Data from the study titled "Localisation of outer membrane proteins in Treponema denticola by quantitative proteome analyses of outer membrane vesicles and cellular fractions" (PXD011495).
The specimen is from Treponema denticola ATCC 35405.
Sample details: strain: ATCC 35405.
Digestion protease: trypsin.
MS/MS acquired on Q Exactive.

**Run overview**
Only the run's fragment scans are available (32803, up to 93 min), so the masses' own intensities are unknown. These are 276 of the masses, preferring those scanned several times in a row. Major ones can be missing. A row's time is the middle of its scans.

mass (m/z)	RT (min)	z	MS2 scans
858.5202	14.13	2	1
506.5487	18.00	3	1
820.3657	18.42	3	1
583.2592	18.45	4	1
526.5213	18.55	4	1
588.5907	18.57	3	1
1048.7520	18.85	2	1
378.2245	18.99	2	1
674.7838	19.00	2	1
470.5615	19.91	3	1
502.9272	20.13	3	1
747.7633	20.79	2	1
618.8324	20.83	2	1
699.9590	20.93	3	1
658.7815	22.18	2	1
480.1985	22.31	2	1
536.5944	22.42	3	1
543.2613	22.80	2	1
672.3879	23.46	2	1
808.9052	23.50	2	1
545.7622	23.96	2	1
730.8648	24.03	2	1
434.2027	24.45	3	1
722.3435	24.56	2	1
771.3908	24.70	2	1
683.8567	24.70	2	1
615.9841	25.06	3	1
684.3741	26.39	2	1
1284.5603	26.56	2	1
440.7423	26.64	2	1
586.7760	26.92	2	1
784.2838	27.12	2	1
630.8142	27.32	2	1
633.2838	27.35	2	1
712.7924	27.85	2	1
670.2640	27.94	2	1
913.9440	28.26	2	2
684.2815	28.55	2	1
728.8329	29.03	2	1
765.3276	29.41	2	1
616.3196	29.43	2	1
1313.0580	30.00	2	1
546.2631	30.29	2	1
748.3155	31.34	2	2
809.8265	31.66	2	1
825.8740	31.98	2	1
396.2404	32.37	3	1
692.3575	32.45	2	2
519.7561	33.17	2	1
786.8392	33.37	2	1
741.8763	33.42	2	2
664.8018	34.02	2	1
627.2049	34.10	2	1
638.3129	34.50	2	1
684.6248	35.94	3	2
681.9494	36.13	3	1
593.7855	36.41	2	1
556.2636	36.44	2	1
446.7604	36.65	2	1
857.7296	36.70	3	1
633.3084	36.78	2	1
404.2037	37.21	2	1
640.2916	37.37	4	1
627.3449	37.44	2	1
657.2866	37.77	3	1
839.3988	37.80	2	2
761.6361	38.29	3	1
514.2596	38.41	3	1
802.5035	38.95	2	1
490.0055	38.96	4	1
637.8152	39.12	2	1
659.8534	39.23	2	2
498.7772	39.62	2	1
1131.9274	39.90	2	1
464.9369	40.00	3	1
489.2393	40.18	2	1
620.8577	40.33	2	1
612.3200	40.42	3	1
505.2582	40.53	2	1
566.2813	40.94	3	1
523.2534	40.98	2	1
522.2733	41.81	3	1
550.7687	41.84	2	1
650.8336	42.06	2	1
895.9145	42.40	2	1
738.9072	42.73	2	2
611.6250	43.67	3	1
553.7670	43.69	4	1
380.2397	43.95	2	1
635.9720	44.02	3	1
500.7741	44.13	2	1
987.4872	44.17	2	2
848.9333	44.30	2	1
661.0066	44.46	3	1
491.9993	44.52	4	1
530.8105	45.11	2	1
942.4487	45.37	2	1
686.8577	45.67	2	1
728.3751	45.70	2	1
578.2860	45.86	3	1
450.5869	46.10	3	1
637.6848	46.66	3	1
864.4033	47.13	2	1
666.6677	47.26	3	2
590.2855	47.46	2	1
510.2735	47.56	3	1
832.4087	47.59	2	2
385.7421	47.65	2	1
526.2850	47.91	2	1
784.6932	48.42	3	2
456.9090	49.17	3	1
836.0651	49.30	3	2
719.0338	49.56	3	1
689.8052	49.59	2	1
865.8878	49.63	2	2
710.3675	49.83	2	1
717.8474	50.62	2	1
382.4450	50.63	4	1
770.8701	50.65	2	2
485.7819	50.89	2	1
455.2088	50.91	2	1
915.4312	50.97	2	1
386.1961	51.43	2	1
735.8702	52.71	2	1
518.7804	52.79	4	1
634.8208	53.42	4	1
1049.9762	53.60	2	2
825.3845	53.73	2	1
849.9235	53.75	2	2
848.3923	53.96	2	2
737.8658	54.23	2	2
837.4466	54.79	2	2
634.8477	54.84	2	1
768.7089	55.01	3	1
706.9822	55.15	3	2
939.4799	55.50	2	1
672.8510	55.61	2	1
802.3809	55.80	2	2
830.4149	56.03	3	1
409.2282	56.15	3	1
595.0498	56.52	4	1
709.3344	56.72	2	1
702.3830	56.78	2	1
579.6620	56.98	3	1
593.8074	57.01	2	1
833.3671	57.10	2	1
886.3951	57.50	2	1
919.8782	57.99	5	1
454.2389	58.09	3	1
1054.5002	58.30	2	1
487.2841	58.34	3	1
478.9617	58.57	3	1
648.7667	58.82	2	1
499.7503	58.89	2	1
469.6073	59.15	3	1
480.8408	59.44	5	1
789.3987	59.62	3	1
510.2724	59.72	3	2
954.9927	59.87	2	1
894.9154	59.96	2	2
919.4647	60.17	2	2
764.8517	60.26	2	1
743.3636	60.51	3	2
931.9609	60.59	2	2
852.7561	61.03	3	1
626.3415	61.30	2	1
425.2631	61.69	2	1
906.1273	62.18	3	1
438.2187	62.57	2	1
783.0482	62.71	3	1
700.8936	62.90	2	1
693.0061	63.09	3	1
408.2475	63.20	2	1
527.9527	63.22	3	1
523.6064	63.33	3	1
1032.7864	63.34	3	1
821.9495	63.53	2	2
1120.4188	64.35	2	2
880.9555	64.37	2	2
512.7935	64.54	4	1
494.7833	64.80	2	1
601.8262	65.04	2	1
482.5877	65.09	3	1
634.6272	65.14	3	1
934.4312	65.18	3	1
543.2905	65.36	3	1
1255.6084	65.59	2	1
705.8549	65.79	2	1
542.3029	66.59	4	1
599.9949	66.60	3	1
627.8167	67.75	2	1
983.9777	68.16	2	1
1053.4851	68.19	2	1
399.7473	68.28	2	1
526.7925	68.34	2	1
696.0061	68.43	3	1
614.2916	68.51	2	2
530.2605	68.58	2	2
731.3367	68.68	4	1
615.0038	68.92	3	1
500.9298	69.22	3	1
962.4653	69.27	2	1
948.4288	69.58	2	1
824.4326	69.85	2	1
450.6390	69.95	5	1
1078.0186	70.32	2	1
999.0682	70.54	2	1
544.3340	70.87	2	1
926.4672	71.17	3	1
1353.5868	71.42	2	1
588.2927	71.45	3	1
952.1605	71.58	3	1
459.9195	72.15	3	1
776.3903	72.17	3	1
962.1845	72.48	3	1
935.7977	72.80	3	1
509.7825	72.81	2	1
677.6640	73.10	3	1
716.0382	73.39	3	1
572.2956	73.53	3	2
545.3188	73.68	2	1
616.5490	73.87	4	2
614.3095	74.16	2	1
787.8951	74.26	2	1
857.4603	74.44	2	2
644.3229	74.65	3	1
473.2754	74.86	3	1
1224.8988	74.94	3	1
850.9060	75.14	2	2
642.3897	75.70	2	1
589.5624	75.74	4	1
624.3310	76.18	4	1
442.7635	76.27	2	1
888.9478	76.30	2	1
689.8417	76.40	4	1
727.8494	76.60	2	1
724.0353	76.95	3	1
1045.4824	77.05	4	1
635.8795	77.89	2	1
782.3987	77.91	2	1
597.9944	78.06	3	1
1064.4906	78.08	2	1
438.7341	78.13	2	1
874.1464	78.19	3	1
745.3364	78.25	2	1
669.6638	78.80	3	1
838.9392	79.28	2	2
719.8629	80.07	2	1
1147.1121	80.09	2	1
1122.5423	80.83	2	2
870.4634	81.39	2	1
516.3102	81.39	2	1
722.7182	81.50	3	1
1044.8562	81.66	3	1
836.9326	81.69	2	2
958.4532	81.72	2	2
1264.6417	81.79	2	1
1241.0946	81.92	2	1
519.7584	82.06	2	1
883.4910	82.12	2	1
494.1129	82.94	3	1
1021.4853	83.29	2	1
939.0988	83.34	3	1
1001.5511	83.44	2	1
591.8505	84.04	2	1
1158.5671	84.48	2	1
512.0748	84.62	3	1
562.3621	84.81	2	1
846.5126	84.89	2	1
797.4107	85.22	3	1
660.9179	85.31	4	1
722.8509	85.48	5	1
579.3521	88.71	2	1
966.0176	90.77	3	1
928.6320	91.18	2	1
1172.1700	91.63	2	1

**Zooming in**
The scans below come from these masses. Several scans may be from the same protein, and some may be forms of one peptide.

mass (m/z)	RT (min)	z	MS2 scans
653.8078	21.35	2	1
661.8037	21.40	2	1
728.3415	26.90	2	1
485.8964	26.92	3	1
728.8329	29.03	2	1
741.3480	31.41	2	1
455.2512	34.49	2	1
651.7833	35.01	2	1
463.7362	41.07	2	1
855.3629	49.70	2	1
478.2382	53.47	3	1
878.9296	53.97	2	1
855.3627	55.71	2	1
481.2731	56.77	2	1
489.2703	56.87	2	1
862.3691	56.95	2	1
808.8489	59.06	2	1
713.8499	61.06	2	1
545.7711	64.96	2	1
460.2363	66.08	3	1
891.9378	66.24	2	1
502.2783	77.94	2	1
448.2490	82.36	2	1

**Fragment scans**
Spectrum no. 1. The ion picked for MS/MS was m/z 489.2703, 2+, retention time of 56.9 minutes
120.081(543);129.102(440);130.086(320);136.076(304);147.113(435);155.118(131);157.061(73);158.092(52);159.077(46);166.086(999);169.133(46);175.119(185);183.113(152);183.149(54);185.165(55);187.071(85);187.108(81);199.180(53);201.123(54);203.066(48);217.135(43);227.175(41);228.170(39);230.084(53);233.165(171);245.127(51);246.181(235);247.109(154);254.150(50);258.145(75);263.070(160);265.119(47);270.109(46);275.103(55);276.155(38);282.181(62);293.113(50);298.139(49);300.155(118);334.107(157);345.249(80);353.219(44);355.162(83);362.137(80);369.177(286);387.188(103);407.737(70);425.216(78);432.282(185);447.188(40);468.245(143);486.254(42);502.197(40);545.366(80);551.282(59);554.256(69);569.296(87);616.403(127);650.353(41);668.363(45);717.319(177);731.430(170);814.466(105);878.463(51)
Candidate sequences:
1. VM(ox)DALSVVK: 99%
Fragment annotation:
  147.113 y(1)
  246.181 y(2)
  345.249 y(3)
  432.282 y(4)
  545.366 y(5)
  616.403 y(6)
  731.430 y(7)
  878.463 y(8)
  247.109 b(2)
  362.137 b(3)
  129.102 y(1)-H2O
  130.086 y(1)-NH3
  228.170 y(2)-H2O
  814.466 y(8)-CH4SO
  183.113 b(2)-CH4SO
  298.139 b(3)-CH4SO
  369.177 b(4)-CH4SO
  569.296 b(6)-CH4SO
  668.363 b(7)-CH4SO
  300.155 DAL internal
  334.107 M(ox)DA internal
  387.188 DALS internal
  447.188 M(ox)DAL internal

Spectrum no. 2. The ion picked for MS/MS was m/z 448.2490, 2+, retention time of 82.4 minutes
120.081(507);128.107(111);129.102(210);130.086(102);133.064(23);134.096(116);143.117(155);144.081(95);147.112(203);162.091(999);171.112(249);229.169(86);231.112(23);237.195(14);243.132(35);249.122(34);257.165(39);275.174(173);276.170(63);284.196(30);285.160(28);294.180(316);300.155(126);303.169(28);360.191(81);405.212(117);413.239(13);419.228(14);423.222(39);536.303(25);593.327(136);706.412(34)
Candidate sequences: no reliable match

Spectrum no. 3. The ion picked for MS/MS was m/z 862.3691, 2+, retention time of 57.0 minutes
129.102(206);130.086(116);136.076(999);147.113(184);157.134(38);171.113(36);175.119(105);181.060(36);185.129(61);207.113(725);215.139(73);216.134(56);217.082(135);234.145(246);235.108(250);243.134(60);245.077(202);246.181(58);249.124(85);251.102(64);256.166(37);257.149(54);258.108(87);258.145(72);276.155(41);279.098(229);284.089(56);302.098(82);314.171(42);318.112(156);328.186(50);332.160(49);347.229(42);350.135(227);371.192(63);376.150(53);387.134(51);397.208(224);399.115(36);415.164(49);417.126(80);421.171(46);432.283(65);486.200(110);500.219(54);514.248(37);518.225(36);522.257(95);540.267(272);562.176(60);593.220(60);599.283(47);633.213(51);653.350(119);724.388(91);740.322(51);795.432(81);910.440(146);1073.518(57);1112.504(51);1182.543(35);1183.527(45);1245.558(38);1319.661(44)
Candidate sequences:
1. AYDEGDYDAAIE(me)YSK: 90%
Fragment annotation:
  147.113 y(1)
  234.145 y(2)
  397.208 y(3)
  540.267 y(4)
  653.350 y(5)
  724.388 y(6)
  795.432 y(7)
  1073.518 y(9)
  1245.558 y(11)
  235.108 b(2)
  350.135 b(3)
  129.102 y(1)-H2O
  130.086 y(1)-NH3
  216.134 y(2)-H2O
  522.257 y(4)-H2O
  633.213 b(6)-H2O
  207.113 a(2)
  157.134 AI-CO internal
  185.129 AI internal
  217.082 DE-CO internal
  245.077 DE internal
  251.102 YS internal
  256.166 AAI internal
  257.149 IE(me) internal
  258.108 DAA internal
  279.098 YD internal
  284.089 DEG-H2O internal
  302.098 DEG internal
  328.186 AIE(me) internal
  371.192 DAAI internal
  417.126 DEGD internal
  421.171 YDAA internal
  136.076 immonium Y

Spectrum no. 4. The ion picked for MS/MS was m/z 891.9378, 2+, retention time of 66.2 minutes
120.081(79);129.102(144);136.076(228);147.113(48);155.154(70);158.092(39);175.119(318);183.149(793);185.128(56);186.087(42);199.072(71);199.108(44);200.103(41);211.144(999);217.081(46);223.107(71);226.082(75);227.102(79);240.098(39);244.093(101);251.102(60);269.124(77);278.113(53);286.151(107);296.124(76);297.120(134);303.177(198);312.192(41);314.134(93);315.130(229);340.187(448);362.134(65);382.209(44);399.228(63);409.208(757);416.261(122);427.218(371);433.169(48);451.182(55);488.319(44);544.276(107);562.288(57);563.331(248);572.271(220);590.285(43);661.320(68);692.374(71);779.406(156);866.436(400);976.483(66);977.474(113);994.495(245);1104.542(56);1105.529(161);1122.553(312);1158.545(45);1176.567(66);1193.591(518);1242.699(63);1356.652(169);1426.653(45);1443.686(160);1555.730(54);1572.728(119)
Candidate sequences:
1. (+26)-LAESYAQQSSEFIQR: 90%
Fragment annotation:
  175.119 y(1)
  303.177 y(2)
  416.261 y(3)
  563.331 y(4)
  692.374 y(5)
  779.406 y(6)
  866.436 y(7)
  994.495 y(8)
  1122.553 y(9)
  1193.591 y(10)
  1356.652 y(11)
  1443.686 y(12)
  1572.728 y(13)
  211.144 b(2)
  340.187 b(3)
  427.218 b(4)
  590.285 b(5)
  661.320 b(6)
  158.092 y(1)-NH3
  286.151 y(2)-NH3
  976.483 y(8)-H2O
  977.474 y(8)-NH3
  1104.542 y(9)-H2O
  1105.529 y(9)-NH3
  1176.567 y(10)-NH3
  1426.653 y(12)-NH3
  409.208 b(4)-H2O
  572.271 b(5)-H2O
  183.149 a(2)
  312.192 a(3)
  562.288 a(5)
  199.072 ES-H2O internal
  200.103 AQ internal
  217.081 ES internal
  223.107 SY-CO internal
  251.102 SY internal
  451.182 AESY internal
  120.081 immonium F
  136.076 immonium Y

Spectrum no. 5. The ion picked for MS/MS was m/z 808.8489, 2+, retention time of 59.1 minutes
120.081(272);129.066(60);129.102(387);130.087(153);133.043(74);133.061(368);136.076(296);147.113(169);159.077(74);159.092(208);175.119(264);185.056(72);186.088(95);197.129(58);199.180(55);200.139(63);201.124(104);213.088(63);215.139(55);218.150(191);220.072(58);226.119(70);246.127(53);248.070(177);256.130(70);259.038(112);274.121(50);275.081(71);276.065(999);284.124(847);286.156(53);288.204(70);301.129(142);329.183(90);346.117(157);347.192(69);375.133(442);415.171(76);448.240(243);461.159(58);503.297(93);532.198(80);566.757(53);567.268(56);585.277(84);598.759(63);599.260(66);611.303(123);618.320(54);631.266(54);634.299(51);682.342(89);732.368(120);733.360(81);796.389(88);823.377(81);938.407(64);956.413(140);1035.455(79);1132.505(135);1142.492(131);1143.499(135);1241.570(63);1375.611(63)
Candidate sequences: unassigned

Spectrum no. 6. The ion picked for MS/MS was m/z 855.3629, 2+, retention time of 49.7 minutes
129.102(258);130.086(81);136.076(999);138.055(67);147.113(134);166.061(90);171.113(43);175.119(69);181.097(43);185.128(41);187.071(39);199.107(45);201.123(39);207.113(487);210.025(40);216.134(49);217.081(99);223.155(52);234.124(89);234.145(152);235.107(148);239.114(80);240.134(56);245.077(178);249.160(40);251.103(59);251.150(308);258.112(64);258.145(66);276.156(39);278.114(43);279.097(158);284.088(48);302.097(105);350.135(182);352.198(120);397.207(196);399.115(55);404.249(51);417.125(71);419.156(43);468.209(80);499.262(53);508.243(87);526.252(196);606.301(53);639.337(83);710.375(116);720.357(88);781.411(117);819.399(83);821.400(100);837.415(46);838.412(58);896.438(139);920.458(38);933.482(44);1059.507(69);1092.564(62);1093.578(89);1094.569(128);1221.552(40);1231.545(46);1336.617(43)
Against scan 3, this peptide measures about 14.01 Da lighter. Shared peaks include that scan's b(2), b(3), y(1), y(2) and y(3). Moved by the same mass: scan 3's y(4) to 526.252, y(5) to 639.337, y(6) to 710.375, y(7) to 781.411, y(9) to 1059.507.
Candidate sequences:
1. AYDEGDYDAAIEYSK: 99%
Fragment annotation:
  147.113 y(1)
  234.145 y(2)
  397.207 y(3)
  526.252 y(4)
  639.337 y(5)
  710.375 y(6)
  781.411 y(7)
  896.438 y(8)
  1059.507 y(9)
  1231.545 y(11)
  235.107 b(2)
  350.135 b(3)
  129.102 y(1)-H2O
  130.086 y(1)-NH3
  216.134 y(2)-H2O
  508.243 y(4)-H2O
  207.113 a(2)
  185.128 AI internal
  187.071 EG internal
  217.081 DE-CO internal
  245.077 DE internal
  251.103 YS internal
  279.097 YD internal
  284.088 DEG-H2O internal
  302.097 DEG internal
  417.125 DEGD internal
  136.076 immonium Y

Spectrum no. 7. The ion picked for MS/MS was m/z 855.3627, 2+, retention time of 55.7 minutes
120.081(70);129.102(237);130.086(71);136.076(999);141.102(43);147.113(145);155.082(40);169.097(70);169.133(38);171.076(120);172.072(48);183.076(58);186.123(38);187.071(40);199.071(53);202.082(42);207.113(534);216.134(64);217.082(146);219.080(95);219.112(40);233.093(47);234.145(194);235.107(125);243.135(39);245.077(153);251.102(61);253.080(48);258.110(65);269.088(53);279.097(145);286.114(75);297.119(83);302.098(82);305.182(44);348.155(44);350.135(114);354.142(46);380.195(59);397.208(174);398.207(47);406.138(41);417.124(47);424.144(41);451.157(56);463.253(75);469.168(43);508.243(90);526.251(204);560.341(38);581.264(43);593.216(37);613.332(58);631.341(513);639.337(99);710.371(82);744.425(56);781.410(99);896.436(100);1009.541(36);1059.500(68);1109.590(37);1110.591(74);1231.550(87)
Same precursor as scan 6, but 6 min later. Shared peaks include scan 6's y(3), y(4), y(5), y(6), y(7), y(8), y(9) and y(11).
Candidate sequences:
1. AYDEGDYDAAIEYSK: 99%
Fragment annotation:
  147.113 y(1)
  234.145 y(2)
  397.208 y(3)
  526.251 y(4)
  639.337 y(5)
  710.371 y(6)
  781.410 y(7)
  896.436 y(8)
  1059.500 y(9)
  1231.550 y(11)
  235.107 b(2)
  350.135 b(3)
  129.102 y(1)-H2O
  130.086 y(1)-NH3
  216.134 y(2)-H2O
  508.243 y(4)-H2O
  207.113 a(2)
  187.071 EG internal
  217.082 DE-CO internal
  233.093 YS-H2O internal
  243.135 IE internal
  245.077 DE internal
  251.102 YS internal
  258.110 DAA internal
  279.097 YD internal
  302.098 DEG internal
  417.124 DEGD internal
  136.076 immonium Y
Apparently also in the isolation window: EANGNITTYIPAGTASK/2 at m/z 854.43, with y(3) 305.182, y(5) 463.253, y(7) 631.341, y(8) 744.425, y(11) 1109.590

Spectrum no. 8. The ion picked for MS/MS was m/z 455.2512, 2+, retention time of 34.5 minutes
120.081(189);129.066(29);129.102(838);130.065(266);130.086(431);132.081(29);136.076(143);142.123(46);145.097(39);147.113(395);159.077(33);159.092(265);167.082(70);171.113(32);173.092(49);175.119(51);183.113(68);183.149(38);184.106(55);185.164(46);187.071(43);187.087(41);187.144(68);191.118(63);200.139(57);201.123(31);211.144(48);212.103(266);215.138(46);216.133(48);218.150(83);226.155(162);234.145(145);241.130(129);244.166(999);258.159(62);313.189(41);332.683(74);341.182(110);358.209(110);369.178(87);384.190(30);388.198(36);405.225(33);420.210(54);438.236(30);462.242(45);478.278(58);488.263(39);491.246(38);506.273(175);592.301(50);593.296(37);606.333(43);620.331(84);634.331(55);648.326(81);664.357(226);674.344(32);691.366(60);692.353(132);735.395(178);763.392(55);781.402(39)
Candidate sequences:
1. TRFTWAK: 98%
Fragment annotation:
  147.113 y(1)
  218.150 y(2)
  258.159 b(2)
  405.225 b(3)
  506.273 b(4)
  692.353 b(5)
  763.392 b(6)
  129.102 y(1)-H2O
  130.086 y(1)-NH3
  200.139 y(2)-H2O
  201.123 y(2)-NH3
  634.331 y(5)-H2O
  241.130 b(2)-NH3
  388.198 b(3)-NH3
  488.263 b(4)-H2O
  674.344 b(5)-H2O
  478.278 a(4)
  664.357 a(5)
  735.395 a(6)
  120.081 immonium F
  159.092 immonium W

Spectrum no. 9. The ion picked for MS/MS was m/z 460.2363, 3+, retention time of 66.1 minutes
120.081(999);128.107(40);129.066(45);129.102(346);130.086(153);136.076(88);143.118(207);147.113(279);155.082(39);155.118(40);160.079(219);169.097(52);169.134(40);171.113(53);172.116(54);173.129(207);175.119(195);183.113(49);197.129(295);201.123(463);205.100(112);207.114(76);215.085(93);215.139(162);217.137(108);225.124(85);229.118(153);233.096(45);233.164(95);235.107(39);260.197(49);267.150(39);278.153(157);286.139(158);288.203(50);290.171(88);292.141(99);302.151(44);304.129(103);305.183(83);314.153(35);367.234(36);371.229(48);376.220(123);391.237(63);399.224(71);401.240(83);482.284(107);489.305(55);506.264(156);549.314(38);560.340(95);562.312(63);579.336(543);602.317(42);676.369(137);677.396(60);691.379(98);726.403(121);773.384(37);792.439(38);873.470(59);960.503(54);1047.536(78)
Candidate sequences:
1. MTVSSFFPGHIR: 99%
Fragment annotation:
  175.119 y(1)
  288.203 y(2)
  482.284 y(4)
  579.336 y(5)
  290.171 y(5)++
  726.403 y(6)
  873.470 y(7)
  960.503 y(8)
  1047.536 y(9)
  233.096 b(2)
  562.312 y(5)-NH3
  215.085 b(2)-H2O
  314.153 b(3)-H2O
  205.100 a(2)
  292.141 PGH internal
  302.151 FPG internal
  120.081 immonium F

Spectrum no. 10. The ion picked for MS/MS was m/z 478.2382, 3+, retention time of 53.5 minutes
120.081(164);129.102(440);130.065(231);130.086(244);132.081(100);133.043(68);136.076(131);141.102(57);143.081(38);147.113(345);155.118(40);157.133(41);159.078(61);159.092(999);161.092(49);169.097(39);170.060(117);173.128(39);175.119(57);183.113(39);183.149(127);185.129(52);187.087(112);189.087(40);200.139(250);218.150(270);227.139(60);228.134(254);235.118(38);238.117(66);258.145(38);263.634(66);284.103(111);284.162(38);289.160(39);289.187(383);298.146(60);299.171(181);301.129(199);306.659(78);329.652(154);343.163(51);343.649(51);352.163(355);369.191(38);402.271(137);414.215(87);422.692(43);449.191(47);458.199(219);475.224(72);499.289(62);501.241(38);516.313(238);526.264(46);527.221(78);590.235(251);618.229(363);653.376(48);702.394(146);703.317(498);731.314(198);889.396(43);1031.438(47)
Candidate sequences:
1. GERDC(cam)LWNIAAK: 99%
Fragment annotation:
  147.113 y(1)
  218.150 y(2)
  289.187 y(3)
  402.271 y(4)
  516.313 y(5)
  702.394 y(6)
  458.199 b(4)
  618.229 b(5)
  731.314 b(6)
  1031.438 b(8)
  129.102 y(1)-H2O
  130.086 y(1)-NH3
  200.139 y(2)-H2O
  499.289 y(5)-NH3
  159.078 a(2)
  590.235 a(5)
  703.317 a(6)
  143.081 AA internal
  157.133 IA-CO internal
  185.129 IA internal
  228.134 NI internal
  299.171 NIA internal
  301.129 WN internal
  414.215 LWN internal
  133.043 immonium C(cam)
  159.092 immonium W

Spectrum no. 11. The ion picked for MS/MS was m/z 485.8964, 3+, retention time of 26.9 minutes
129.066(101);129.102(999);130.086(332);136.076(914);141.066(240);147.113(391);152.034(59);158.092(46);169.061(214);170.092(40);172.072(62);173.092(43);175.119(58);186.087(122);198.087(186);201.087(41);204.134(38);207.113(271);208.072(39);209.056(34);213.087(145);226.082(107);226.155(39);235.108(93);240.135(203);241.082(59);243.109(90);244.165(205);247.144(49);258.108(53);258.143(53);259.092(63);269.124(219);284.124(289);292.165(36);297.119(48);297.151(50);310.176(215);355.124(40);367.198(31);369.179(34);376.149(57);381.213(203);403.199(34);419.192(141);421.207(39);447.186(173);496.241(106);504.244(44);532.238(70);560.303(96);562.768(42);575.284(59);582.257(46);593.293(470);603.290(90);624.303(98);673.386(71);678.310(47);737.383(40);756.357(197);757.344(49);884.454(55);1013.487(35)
Candidate sequences:
1. ANGAEEKYPDAYK: 99%
Fragment annotation:
  147.113 y(1)
  310.176 y(2)
  381.213 y(3)
  496.241 y(4)
  593.293 y(5)
  297.151 y(5)++
  756.357 y(6)
  884.454 y(7)
  1013.487 y(8)
  186.087 b(2)
  243.109 b(3)
  129.102 y(1)-H2O
  130.086 y(1)-NH3
  292.165 y(2)-H2O
  575.284 y(5)-H2O
  562.768 y(9)-H2O++
  169.061 b(2)-NH3
  226.082 b(3)-NH3
  297.119 b(4)-NH3
  158.092 a(2)
  129.066 GA internal
  172.072 NG internal
  173.092 AE-CO internal
  201.087 AE internal
  207.113 AY-CO internal
  213.087 PD internal
  235.108 AY internal
  240.135 EK-H2O internal
  241.082 EE-H2O internal
  258.108 GAE internal
  258.143 EK internal
  259.092 EE internal
  284.124 PDA internal
  376.149 YPD internal
  403.199 EKY-H2O internal
  421.207 EKY internal
  447.186 YPDA internal
  504.244 KYPD internal
  136.076 immonium Y

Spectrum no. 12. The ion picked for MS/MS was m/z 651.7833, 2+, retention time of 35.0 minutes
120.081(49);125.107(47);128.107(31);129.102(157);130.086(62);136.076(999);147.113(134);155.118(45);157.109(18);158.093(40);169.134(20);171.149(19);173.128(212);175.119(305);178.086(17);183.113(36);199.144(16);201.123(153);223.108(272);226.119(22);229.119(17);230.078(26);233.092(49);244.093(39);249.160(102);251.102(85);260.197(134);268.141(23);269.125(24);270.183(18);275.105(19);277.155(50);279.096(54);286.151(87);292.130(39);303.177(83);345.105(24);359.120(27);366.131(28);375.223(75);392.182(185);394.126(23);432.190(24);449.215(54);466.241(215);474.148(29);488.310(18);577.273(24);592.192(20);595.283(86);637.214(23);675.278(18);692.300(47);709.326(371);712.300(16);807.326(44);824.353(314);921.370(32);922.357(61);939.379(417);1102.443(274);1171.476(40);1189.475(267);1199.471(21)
Candidate sequences:
1. LSYDDNEYQR: 99%
Fragment annotation:
  175.119 y(1)
  303.177 y(2)
  466.241 y(3)
  595.283 y(4)
  709.326 y(5)
  824.353 y(6)
  939.379 y(7)
  1102.443 y(8)
  1189.475 y(9)
  201.123 b(2)
  157.109 y(1)-H2O
  158.093 y(1)-NH3
  286.151 y(2)-NH3
  449.215 y(3)-NH3
  577.273 y(4)-H2O
  692.300 y(5)-NH3
  807.326 y(6)-NH3
  921.370 y(7)-H2O
  922.357 y(7)-NH3
  183.113 b(2)-H2O
  173.128 a(2)
  223.108 SY-CO internal
  230.078 DN internal
  233.092 SY-H2O internal
  244.093 NE internal
  251.102 SY internal
  279.096 YD internal
  292.130 YQ internal
  345.105 DDN internal
  359.120 DNE internal
  366.131 SYD internal
  394.126 YDD internal
  474.148 DDNE internal
  136.076 immonium Y

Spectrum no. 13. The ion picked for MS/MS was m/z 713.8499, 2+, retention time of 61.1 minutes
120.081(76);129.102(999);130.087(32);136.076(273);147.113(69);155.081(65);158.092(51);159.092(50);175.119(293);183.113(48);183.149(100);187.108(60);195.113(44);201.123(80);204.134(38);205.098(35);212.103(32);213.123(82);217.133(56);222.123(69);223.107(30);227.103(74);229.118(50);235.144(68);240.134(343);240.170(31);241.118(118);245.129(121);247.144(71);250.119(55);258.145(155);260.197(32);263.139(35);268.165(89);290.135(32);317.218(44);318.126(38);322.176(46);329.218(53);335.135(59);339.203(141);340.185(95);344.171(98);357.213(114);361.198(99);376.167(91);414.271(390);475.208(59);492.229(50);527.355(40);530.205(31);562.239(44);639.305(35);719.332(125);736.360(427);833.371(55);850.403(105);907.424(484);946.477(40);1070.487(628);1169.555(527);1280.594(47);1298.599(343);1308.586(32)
Candidate sequences:
1. KEVYGNPFMWR: 99%
Fragment annotation:
  175.119 y(1)
  361.198 y(2)
  639.305 y(4)
  736.360 y(5)
  850.403 y(6)
  907.424 y(7)
  1070.487 y(8)
  1169.555 y(9)
  1298.599 y(10)
  258.145 b(2)
  357.213 b(3)
  158.092 y(1)-NH3
  344.171 y(2)-NH3
  475.208 y(3)-NH3
  719.332 y(5)-NH3
  833.371 y(6)-NH3
  1280.594 y(10)-H2O
  240.134 b(2)-H2O
  241.118 b(2)-NH3
  339.203 b(3)-H2O
  340.185 b(3)-NH3
  329.218 a(3)
  201.123 EV-CO internal
  212.103 NP internal
  217.133 PF-CO internal
  229.118 EV internal
  235.144 VY-CO internal
  245.129 PF internal
  263.139 VY internal
  318.126 MW internal
  335.135 YGN internal
  376.167 PFM internal
  120.081 immonium F
  136.076 immonium Y
  159.092 immonium W

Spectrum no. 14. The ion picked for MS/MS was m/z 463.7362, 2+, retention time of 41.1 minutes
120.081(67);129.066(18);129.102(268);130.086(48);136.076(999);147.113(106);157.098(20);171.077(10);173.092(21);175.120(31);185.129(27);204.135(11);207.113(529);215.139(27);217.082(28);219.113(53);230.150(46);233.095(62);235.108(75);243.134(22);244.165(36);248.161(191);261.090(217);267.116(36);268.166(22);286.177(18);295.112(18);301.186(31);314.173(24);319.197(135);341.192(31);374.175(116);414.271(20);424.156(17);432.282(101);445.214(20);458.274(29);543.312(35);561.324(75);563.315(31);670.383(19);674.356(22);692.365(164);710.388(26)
Candidate sequences:
1. AYMELATK: 99%
Fragment annotation:
  147.113 y(1)
  248.161 y(2)
  319.197 y(3)
  432.282 y(4)
  561.324 y(5)
  692.365 y(6)
  235.108 b(2)
  129.102 y(1)-H2O
  130.086 y(1)-NH3
  230.150 y(2)-H2O
  301.186 y(3)-H2O
  414.271 y(4)-H2O
  543.312 y(5)-H2O
  674.356 y(6)-H2O
  207.113 a(2)
  173.092 AT internal
  185.129 LA internal
  215.139 EL-CO internal
  233.095 ME-CO internal
  243.134 EL internal
  261.090 ME internal
  267.116 YM-CO internal
  268.166 LAT-H2O internal
  286.177 LAT internal
  295.112 YM internal
  314.173 ELA internal
  374.175 MEL internal
  424.156 YME internal
  445.214 MELA internal
  136.076 immonium Y

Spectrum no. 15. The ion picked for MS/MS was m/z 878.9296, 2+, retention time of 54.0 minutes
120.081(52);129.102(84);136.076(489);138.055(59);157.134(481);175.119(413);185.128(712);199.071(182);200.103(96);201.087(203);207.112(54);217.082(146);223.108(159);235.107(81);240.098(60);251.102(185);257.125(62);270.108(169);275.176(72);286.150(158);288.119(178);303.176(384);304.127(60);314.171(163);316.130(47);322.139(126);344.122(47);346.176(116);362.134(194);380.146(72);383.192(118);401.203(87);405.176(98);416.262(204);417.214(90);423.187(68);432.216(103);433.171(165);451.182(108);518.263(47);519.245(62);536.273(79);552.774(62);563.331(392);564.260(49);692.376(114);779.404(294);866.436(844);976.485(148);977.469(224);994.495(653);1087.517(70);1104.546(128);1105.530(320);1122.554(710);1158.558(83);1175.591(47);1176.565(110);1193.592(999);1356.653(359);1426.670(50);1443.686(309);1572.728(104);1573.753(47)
Against scan 4, this peptide measures about 26.02 Da lighter. Recurring here: scan 4's y(6), y(7), y(8), y(9), y(10), y(11), y(12) and y(13). Moved by the same mass: scan 4's b(2) to 185.128, b(3) to 314.171, b(4) to 401.203.
Candidate sequences:
1. LAESYAQQSSEFIQR: 99%
Fragment annotation:
  175.119 y(1)
  303.176 y(2)
  416.262 y(3)
  563.331 y(4)
  692.376 y(5)
  779.404 y(6)
  866.436 y(7)
  994.495 y(8)
  1122.554 y(9)
  1193.592 y(10)
  1356.653 y(11)
  1443.686 y(12)
  1572.728 y(13)
  185.128 b(2)
  314.171 b(3)
  401.203 b(4)
  286.150 y(2)-NH3
  976.485 y(8)-H2O
  977.469 y(8)-NH3
  1104.546 y(9)-H2O
  1105.530 y(9)-NH3
  552.774 y(9)-H2O++
  1175.591 y(10)-H2O
  1176.565 y(10)-NH3
  1426.670 y(12)-NH3
  383.192 b(4)-H2O
  157.134 a(2)
  199.071 ES-H2O internal
  200.103 AQ internal
  201.087 AE internal
  207.112 YA-CO internal
  217.082 ES internal
  223.108 SY-CO internal
  235.107 YA internal
  251.102 SY internal
  257.125 QQ internal
  270.108 AES-H2O internal
  288.119 AES internal
  304.127 SYA-H2O internal
  322.139 SYA internal
  362.134 ESY-H2O internal
  380.146 ESY internal
  451.182 AESY internal
  518.263 EFIQ internal
  120.081 immonium F
  136.076 immonium Y

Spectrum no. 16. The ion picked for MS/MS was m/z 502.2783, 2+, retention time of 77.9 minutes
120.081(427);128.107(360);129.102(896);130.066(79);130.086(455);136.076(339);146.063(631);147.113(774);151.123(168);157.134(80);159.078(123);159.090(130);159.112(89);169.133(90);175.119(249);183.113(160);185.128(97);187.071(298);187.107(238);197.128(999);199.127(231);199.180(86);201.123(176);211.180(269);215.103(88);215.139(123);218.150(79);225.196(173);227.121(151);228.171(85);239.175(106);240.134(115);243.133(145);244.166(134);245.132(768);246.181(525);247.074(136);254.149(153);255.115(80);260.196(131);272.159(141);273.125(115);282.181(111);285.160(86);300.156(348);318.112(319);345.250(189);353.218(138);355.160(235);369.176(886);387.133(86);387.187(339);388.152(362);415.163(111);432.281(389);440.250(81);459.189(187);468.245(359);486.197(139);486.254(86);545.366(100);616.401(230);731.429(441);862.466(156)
Relative to scan 1, the neutral mass is about 26.02 Da heavier. The peaks in common include scan 1's y(1), y(2), y(3), y(4), y(5), y(6) and y(7). Moved by the same mass: that scan's b(2) to 273.125, b(3) to 388.152.
Candidate sequences:
1. (ac)-VMDALSVVK: 90%
Fragment annotation:
  147.113 y(1)
  246.181 y(2)
  345.250 y(3)
  432.281 y(4)
  545.366 y(5)
  616.401 y(6)
  731.429 y(7)
  862.466 y(8)
  273.125 b(2)
  388.152 b(3)
  459.189 b(4)
  129.102 y(1)-H2O
  130.086 y(1)-NH3
  228.171 y(2)-H2O
  255.115 b(2)-H2O
  245.132 a(2)
  254.149 ALS-H2O internal
  272.159 ALS internal
  300.156 DAL internal
  318.112 MDA internal
  387.187 DALS internal

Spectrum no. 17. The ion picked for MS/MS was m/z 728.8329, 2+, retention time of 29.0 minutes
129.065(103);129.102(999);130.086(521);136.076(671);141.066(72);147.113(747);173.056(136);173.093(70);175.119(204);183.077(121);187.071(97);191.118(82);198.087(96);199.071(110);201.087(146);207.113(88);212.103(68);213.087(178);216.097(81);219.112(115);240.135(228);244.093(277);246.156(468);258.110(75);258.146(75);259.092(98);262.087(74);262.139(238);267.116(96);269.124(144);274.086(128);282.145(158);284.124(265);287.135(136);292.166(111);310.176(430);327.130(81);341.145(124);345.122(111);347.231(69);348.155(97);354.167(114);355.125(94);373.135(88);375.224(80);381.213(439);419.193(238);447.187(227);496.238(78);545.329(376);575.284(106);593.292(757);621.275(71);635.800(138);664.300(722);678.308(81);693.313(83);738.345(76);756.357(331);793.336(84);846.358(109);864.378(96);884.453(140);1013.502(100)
Relative to scan 11, this peptide measures about 0.98 Da heavier. Recurring here: that scan's y(1), y(2), y(3), y(4), y(5), y(6), y(7) and y(8). Moved by the same mass: that scan's b(2) to 187.071, b(3) to 244.093.
Candidate sequences:
1. AN(deam)GAEEKYPDAYK: 98%
Fragment annotation:
  147.113 y(1)
  310.176 y(2)
  381.213 y(3)
  496.238 y(4)
  593.292 y(5)
  756.357 y(6)
  884.453 y(7)
  1013.502 y(8)
  635.800 y(11)++
  693.313 y(12)++
  187.071 b(2)
  244.093 b(3)
  864.378 b(8)
  129.102 y(1)-H2O
  130.086 y(1)-NH3
  292.166 y(2)-H2O
  575.284 y(5)-H2O
  738.345 y(6)-H2O
  846.358 b(8)-H2O
  216.097 a(3)
  129.065 GA internal
  173.056 N(deam)G internal
  173.093 AE-CO internal
  183.077 AE-H2O internal
  201.087 AE internal
  213.087 PD internal
  240.135 EK-H2O internal
  258.110 GAE internal
  258.146 EK internal
  259.092 EE internal
  284.124 PDA internal
  373.135 N(deam)GAE internal
  447.187 YPDA internal
  136.076 immonium Y

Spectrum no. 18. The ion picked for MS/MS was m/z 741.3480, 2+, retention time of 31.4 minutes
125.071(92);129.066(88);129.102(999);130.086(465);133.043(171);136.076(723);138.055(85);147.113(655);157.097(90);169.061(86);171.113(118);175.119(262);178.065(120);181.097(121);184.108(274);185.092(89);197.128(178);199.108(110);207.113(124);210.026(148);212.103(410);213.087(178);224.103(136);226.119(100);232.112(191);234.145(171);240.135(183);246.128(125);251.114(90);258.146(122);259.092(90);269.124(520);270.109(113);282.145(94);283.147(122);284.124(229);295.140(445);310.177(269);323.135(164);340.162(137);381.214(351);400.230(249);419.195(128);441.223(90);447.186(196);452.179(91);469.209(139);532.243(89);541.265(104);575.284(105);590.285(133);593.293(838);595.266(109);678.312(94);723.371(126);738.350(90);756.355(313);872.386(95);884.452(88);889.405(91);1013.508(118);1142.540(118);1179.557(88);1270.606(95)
Against scan 11, this peptide measures about 26.01 Da heavier. The peaks in common include that scan's y(1), y(2), y(3), y(5), y(6) and y(7). Shifted by that mass: that scan's b(2) to 212.103, b(3) to 269.124.
Candidate sequences:
1. (+26)-ANGAEEKYPDAYK: 85%
2. another sequence or form: 15%
Fragment annotation:
  147.113 y(1)
  310.177 y(2)
  381.214 y(3)
  593.293 y(5)
  756.355 y(6)
  884.452 y(7)
  1142.540 y(9)
  1270.606 y(11)
  212.103 b(2)
  269.124 b(3)
  340.162 b(4)
  469.209 b(5)
  889.405 b(8)
  129.102 y(1)-H2O
  130.086 y(1)-NH3
  575.284 y(5)-H2O
  738.350 y(6)-H2O
  251.114 b(3)-H2O
  323.135 b(4)-NH3
  452.179 b(5)-NH3
  872.386 b(8)-NH3
  184.108 a(2)
  129.066 GA internal
  185.092 PD-CO internal
  213.087 PD internal
  240.135 EK-H2O internal
  258.146 EK internal
  259.092 EE internal
  284.124 PDA internal
  447.186 YPDA internal
  136.076 immonium Y

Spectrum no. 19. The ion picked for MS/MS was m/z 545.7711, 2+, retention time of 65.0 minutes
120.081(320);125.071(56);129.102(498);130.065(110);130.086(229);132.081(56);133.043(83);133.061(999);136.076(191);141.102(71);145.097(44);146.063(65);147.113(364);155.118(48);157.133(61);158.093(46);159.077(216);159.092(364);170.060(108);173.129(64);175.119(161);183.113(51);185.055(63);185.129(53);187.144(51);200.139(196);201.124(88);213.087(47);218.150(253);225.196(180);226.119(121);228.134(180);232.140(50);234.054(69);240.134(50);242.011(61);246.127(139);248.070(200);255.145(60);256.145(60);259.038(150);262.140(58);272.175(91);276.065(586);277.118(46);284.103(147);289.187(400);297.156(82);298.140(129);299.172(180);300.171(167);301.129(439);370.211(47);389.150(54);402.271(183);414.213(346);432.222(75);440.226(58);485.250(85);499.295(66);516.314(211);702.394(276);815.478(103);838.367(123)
Relative to scan 10, this peptide measures about 342.17 Da lighter. Recurring here: scan 10's y(1), y(2), y(3), y(4), y(5) and y(6). Moved by the same mass: scan 10's b(5) to 276.065 (b(2) here), b(6) to 389.150 (b(3) here).
Candidate sequences:
1. DC(cam)LWNIAAK: 99%
Fragment annotation:
  147.113 y(1)
  218.150 y(2)
  289.187 y(3)
  402.271 y(4)
  516.314 y(5)
  702.394 y(6)
  815.478 y(7)
  276.065 b(2)
  389.150 b(3)
  129.102 y(1)-H2O
  130.086 y(1)-NH3
  200.139 y(2)-H2O
  201.124 y(2)-NH3
  248.070 a(2)
  299.172 NIA internal
  370.211 NIAA internal
  414.213 LWN internal
  485.250 WNIA internal
  133.043 immonium C(cam)
  159.092 immonium W

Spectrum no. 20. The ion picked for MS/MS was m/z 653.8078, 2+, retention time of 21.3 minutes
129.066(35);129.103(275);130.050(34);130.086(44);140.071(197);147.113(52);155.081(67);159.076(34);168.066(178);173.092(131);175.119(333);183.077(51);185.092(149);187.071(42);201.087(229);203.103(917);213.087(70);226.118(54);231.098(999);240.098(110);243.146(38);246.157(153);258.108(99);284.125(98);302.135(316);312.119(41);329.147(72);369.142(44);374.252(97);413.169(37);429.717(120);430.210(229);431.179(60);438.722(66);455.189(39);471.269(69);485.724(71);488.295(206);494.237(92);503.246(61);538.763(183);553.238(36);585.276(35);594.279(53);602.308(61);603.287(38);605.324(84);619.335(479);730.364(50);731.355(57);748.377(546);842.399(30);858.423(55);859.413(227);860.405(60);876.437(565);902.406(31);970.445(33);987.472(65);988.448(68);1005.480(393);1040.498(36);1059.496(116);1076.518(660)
Candidate sequences:
1. TEAEQEMNKAR: 99%
Fragment annotation:
  175.119 y(1)
  246.157 y(2)
  374.252 y(3)
  488.295 y(4)
  619.335 y(5)
  748.377 y(6)
  876.437 y(7)
  438.722 y(7)++
  1005.480 y(8)
  503.246 y(8)++
  1076.518 y(9)
  538.763 y(9)++
  603.287 y(10)++
  231.098 b(2)
  302.135 b(3)
  431.179 b(4)
  471.269 y(4)-NH3
  602.308 y(5)-NH3
  730.364 y(6)-H2O
  731.355 y(6)-NH3
  858.423 y(7)-H2O
  859.413 y(7)-NH3
  429.717 y(7)-H2O++
  430.210 y(7)-NH3++
  987.472 y(8)-H2O
  988.448 y(8)-NH3
  494.237 y(8)-H2O++
  1059.496 y(9)-NH3
  594.279 y(10)-H2O++
  213.087 b(2)-H2O
  284.125 b(3)-H2O
  413.169 b(4)-H2O
  203.103 a(2)
  173.092 EA-CO internal
  183.077 EA-H2O internal
  201.087 EA internal
  240.098 EQ-H2O internal
  243.146 NK internal
  258.108 EQ internal
  329.147 AEQ internal

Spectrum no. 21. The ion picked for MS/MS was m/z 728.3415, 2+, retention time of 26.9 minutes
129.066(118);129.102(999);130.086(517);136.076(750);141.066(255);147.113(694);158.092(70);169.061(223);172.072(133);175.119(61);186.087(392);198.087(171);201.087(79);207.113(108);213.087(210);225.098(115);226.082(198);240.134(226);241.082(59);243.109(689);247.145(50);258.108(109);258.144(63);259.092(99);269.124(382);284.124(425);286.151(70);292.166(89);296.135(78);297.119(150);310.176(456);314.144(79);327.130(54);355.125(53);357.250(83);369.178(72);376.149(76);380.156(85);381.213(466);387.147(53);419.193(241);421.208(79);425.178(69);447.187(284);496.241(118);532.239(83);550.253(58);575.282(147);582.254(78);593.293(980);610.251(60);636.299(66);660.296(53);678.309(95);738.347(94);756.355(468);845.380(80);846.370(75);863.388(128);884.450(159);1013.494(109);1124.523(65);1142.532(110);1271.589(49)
The same neutral mass as scan 11, at another charge and at about the same time. Recurring here: that scan's y(1), y(2), y(3), y(4), y(5), y(6), y(7) and y(8).
Candidate sequences:
1. ANGAEEKYPDAYK: 99%
Fragment annotation:
  147.113 y(1)
  310.176 y(2)
  381.213 y(3)
  496.241 y(4)
  593.293 y(5)
  756.355 y(6)
  884.450 y(7)
  1013.494 y(8)
  1142.532 y(9)
  186.087 b(2)
  243.109 b(3)
  314.144 b(4)
  863.388 b(8)
  129.102 y(1)-H2O
  130.086 y(1)-NH3
  292.166 y(2)-H2O
  575.282 y(5)-H2O
  738.347 y(6)-H2O
  1124.523 y(9)-H2O
  169.061 b(2)-NH3
  225.098 b(3)-H2O
  226.082 b(3)-NH3
  296.135 b(4)-H2O
  297.119 b(4)-NH3
  425.178 b(5)-H2O
  845.380 b(8)-H2O
  846.370 b(8)-NH3
  158.092 a(2)
  286.151 a(4)
  129.066 GA internal
  172.072 NG internal
  201.087 AE internal
  213.087 PD internal
  240.134 EK-H2O internal
  241.082 EE-H2O internal
  258.108 GAE internal
  258.144 EK internal
  259.092 EE internal
  284.124 PDA internal
  376.149 YPD internal
  421.208 EKY internal
  447.187 YPDA internal
  550.253 EEKY internal
  136.076 immonium Y

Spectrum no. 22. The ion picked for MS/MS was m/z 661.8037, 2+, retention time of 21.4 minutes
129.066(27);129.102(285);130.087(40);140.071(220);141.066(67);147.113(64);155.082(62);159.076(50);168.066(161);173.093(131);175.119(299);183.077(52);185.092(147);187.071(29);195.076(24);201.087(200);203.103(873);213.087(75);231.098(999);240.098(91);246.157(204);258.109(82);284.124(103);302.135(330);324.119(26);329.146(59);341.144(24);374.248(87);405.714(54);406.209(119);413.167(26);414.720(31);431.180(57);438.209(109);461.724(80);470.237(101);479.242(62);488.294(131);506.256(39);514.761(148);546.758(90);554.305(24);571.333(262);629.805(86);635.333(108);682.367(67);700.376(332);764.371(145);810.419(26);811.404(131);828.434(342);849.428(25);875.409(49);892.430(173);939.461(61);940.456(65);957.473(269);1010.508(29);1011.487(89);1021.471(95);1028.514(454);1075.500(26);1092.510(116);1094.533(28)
Compared with scan 20, this peptide measures about 15.99 Da heavier. The peaks in common include that scan's b(2), b(3), b(4), y(1), y(2), y(3) and y(4). Shifted by that mass: that scan's y(5) to 635.333, y(6) to 764.371, y(7) to 892.430, y(8) to 1021.471, y(9) to 1092.510.
Candidate sequences:
1. TEAEQEM(ox)NKAR: 99%
Fragment annotation:
  175.119 y(1)
  246.157 y(2)
  374.248 y(3)
  488.294 y(4)
  635.333 y(5)
  764.371 y(6)
  892.430 y(7)
  1021.471 y(8)
  1092.510 y(9)
  546.758 y(9)++
  231.098 b(2)
  302.135 b(3)
  431.180 b(4)
  571.333 y(5)-CH4SO
  700.376 y(6)-CH4SO
  828.434 y(7)-CH4SO
  875.409 y(7)-NH3
  438.209 y(7)-NH3++
  957.473 y(8)-CH4SO
  1028.514 y(9)-CH4SO
  514.761 y(9)-CH4SO++
  213.087 b(2)-H2O
  284.124 b(3)-H2O
  413.167 b(4)-H2O
  203.103 a(2)
  629.805 parent-CH4SO++
  173.093 EA-CO internal
  183.077 EA-H2O internal
  201.087 EA internal
  240.098 EQ-H2O internal
  258.109 EQ internal
  329.146 AEQ internal

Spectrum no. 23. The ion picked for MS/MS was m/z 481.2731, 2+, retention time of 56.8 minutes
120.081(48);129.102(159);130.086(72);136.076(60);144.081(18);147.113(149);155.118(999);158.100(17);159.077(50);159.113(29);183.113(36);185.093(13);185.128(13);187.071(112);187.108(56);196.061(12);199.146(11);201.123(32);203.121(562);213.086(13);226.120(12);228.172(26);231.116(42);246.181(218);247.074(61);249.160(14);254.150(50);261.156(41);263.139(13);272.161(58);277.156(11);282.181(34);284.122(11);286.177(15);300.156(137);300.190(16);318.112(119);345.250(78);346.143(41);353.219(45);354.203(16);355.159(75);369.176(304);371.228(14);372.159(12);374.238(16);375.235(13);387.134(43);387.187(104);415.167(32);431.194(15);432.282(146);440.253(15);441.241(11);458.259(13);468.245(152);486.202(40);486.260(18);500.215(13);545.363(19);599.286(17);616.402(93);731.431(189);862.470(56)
Relative to scan 1, this peptide measures about 15.99 Da lighter. The peaks in common include scan 1's y(1), y(2), y(3), y(4), y(5), y(6) and y(7). Moved by the same mass: scan 1's b(2) to 231.116, b(3) to 346.143, y(8) to 862.470.
Candidate sequences:
1. VMDALSVVK: 99%
Fragment annotation:
  147.113 y(1)
  246.181 y(2)
  345.250 y(3)
  432.282 y(4)
  545.363 y(5)
  616.402 y(6)
  731.431 y(7)
  862.470 y(8)
  231.116 b(2)
  346.143 b(3)
  129.102 y(1)-H2O
  130.086 y(1)-NH3
  228.172 y(2)-H2O
  300.190 y(6)-NH3++
  599.286 b(6)-H2O
  203.121 a(2)
  254.150 ALS-H2O internal
  272.161 ALS internal
  286.177 SVV internal
  300.156 DAL internal
  318.112 MDA internal
  371.228 ALSV internal
  387.187 DALS internal
  431.194 MDAL internal

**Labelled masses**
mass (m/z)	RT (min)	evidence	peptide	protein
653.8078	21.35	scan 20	TEAEQEMNKAR	Treponemal membrane protein, putative (Q73JI5)
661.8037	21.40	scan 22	TEAEQEM(ox)NKAR	Treponemal membrane protein, putative (Q73JI5)
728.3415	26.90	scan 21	ANGAEEKYPDAYK	Treponemal membrane protein, putative (Q73JI5)
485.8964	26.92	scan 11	ANGAEEKYPDAYK	Treponemal membrane protein, putative (Q73JI5)
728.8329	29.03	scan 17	AN(deam)GAEEKYPDAYK	Treponemal membrane protein, putative (Q73JI5)
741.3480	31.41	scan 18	(+26)-ANGAEEKYPDAYK	Treponemal membrane protein, putative (Q73JI5)
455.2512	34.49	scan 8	TRFTWAK	Treponemal membrane protein, putative (Q73JI5)
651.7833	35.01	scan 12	LSYDDNEYQR	Treponemal membrane protein, putative (Q73JI5)
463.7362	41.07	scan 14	AYMELATK	Treponemal membrane protein, putative (Q73JI5)
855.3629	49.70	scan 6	AYDEGDYDAAIEYSK	Treponemal membrane protein, putative (Q73JI5)
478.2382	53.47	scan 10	GERDC(cam)LWNIAAK	Treponemal membrane protein, putative (Q73JI5)
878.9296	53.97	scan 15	LAESYAQQSSEFIQR	Treponemal membrane protein, putative (Q73JI5)
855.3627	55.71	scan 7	AYDEGDYDAAIEYSK	Treponemal membrane protein, putative (Q73JI5)
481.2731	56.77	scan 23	VMDALSVVK	Treponemal membrane protein, putative (Q73JI5)
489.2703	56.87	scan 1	VM(ox)DALSVVK	Treponemal membrane protein, putative (Q73JI5)
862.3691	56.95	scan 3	AYDEGDYDAAIE(me)YSK	Treponemal membrane protein, putative (Q73JI5)
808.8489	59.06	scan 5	unknown	-
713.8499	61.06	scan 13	KEVYGNPFMWR	Treponemal membrane protein, putative (Q73JI5)
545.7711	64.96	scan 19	DC(cam)LWNIAAK	Treponemal membrane protein, putative (Q73JI5)
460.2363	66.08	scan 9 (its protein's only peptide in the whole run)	MTVSSFFPGHIR	Uncharacterized protein (Q73QG9) (rests on one peptide)
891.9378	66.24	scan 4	(+26)-LAESYAQQSSEFIQR	Treponemal membrane protein, putative (Q73JI5)
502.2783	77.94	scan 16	(ac)-VMDALSVVK	Treponemal membrane protein, putative (Q73JI5)
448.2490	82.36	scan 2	unknown	-

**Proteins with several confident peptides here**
- Scans 1, 3, 4, 6, 7, 8, 10, 11, 12, 13, 14, 15, 16, 17, 18, 19, 20, 21, 22 and 23: 11 peptides of Treponemal membrane protein, putative (TDE_2433, Q73JI5). These scans cover residues 20-29, 33-70, 75-105, 133-141 and 162-184 of its 233 residues.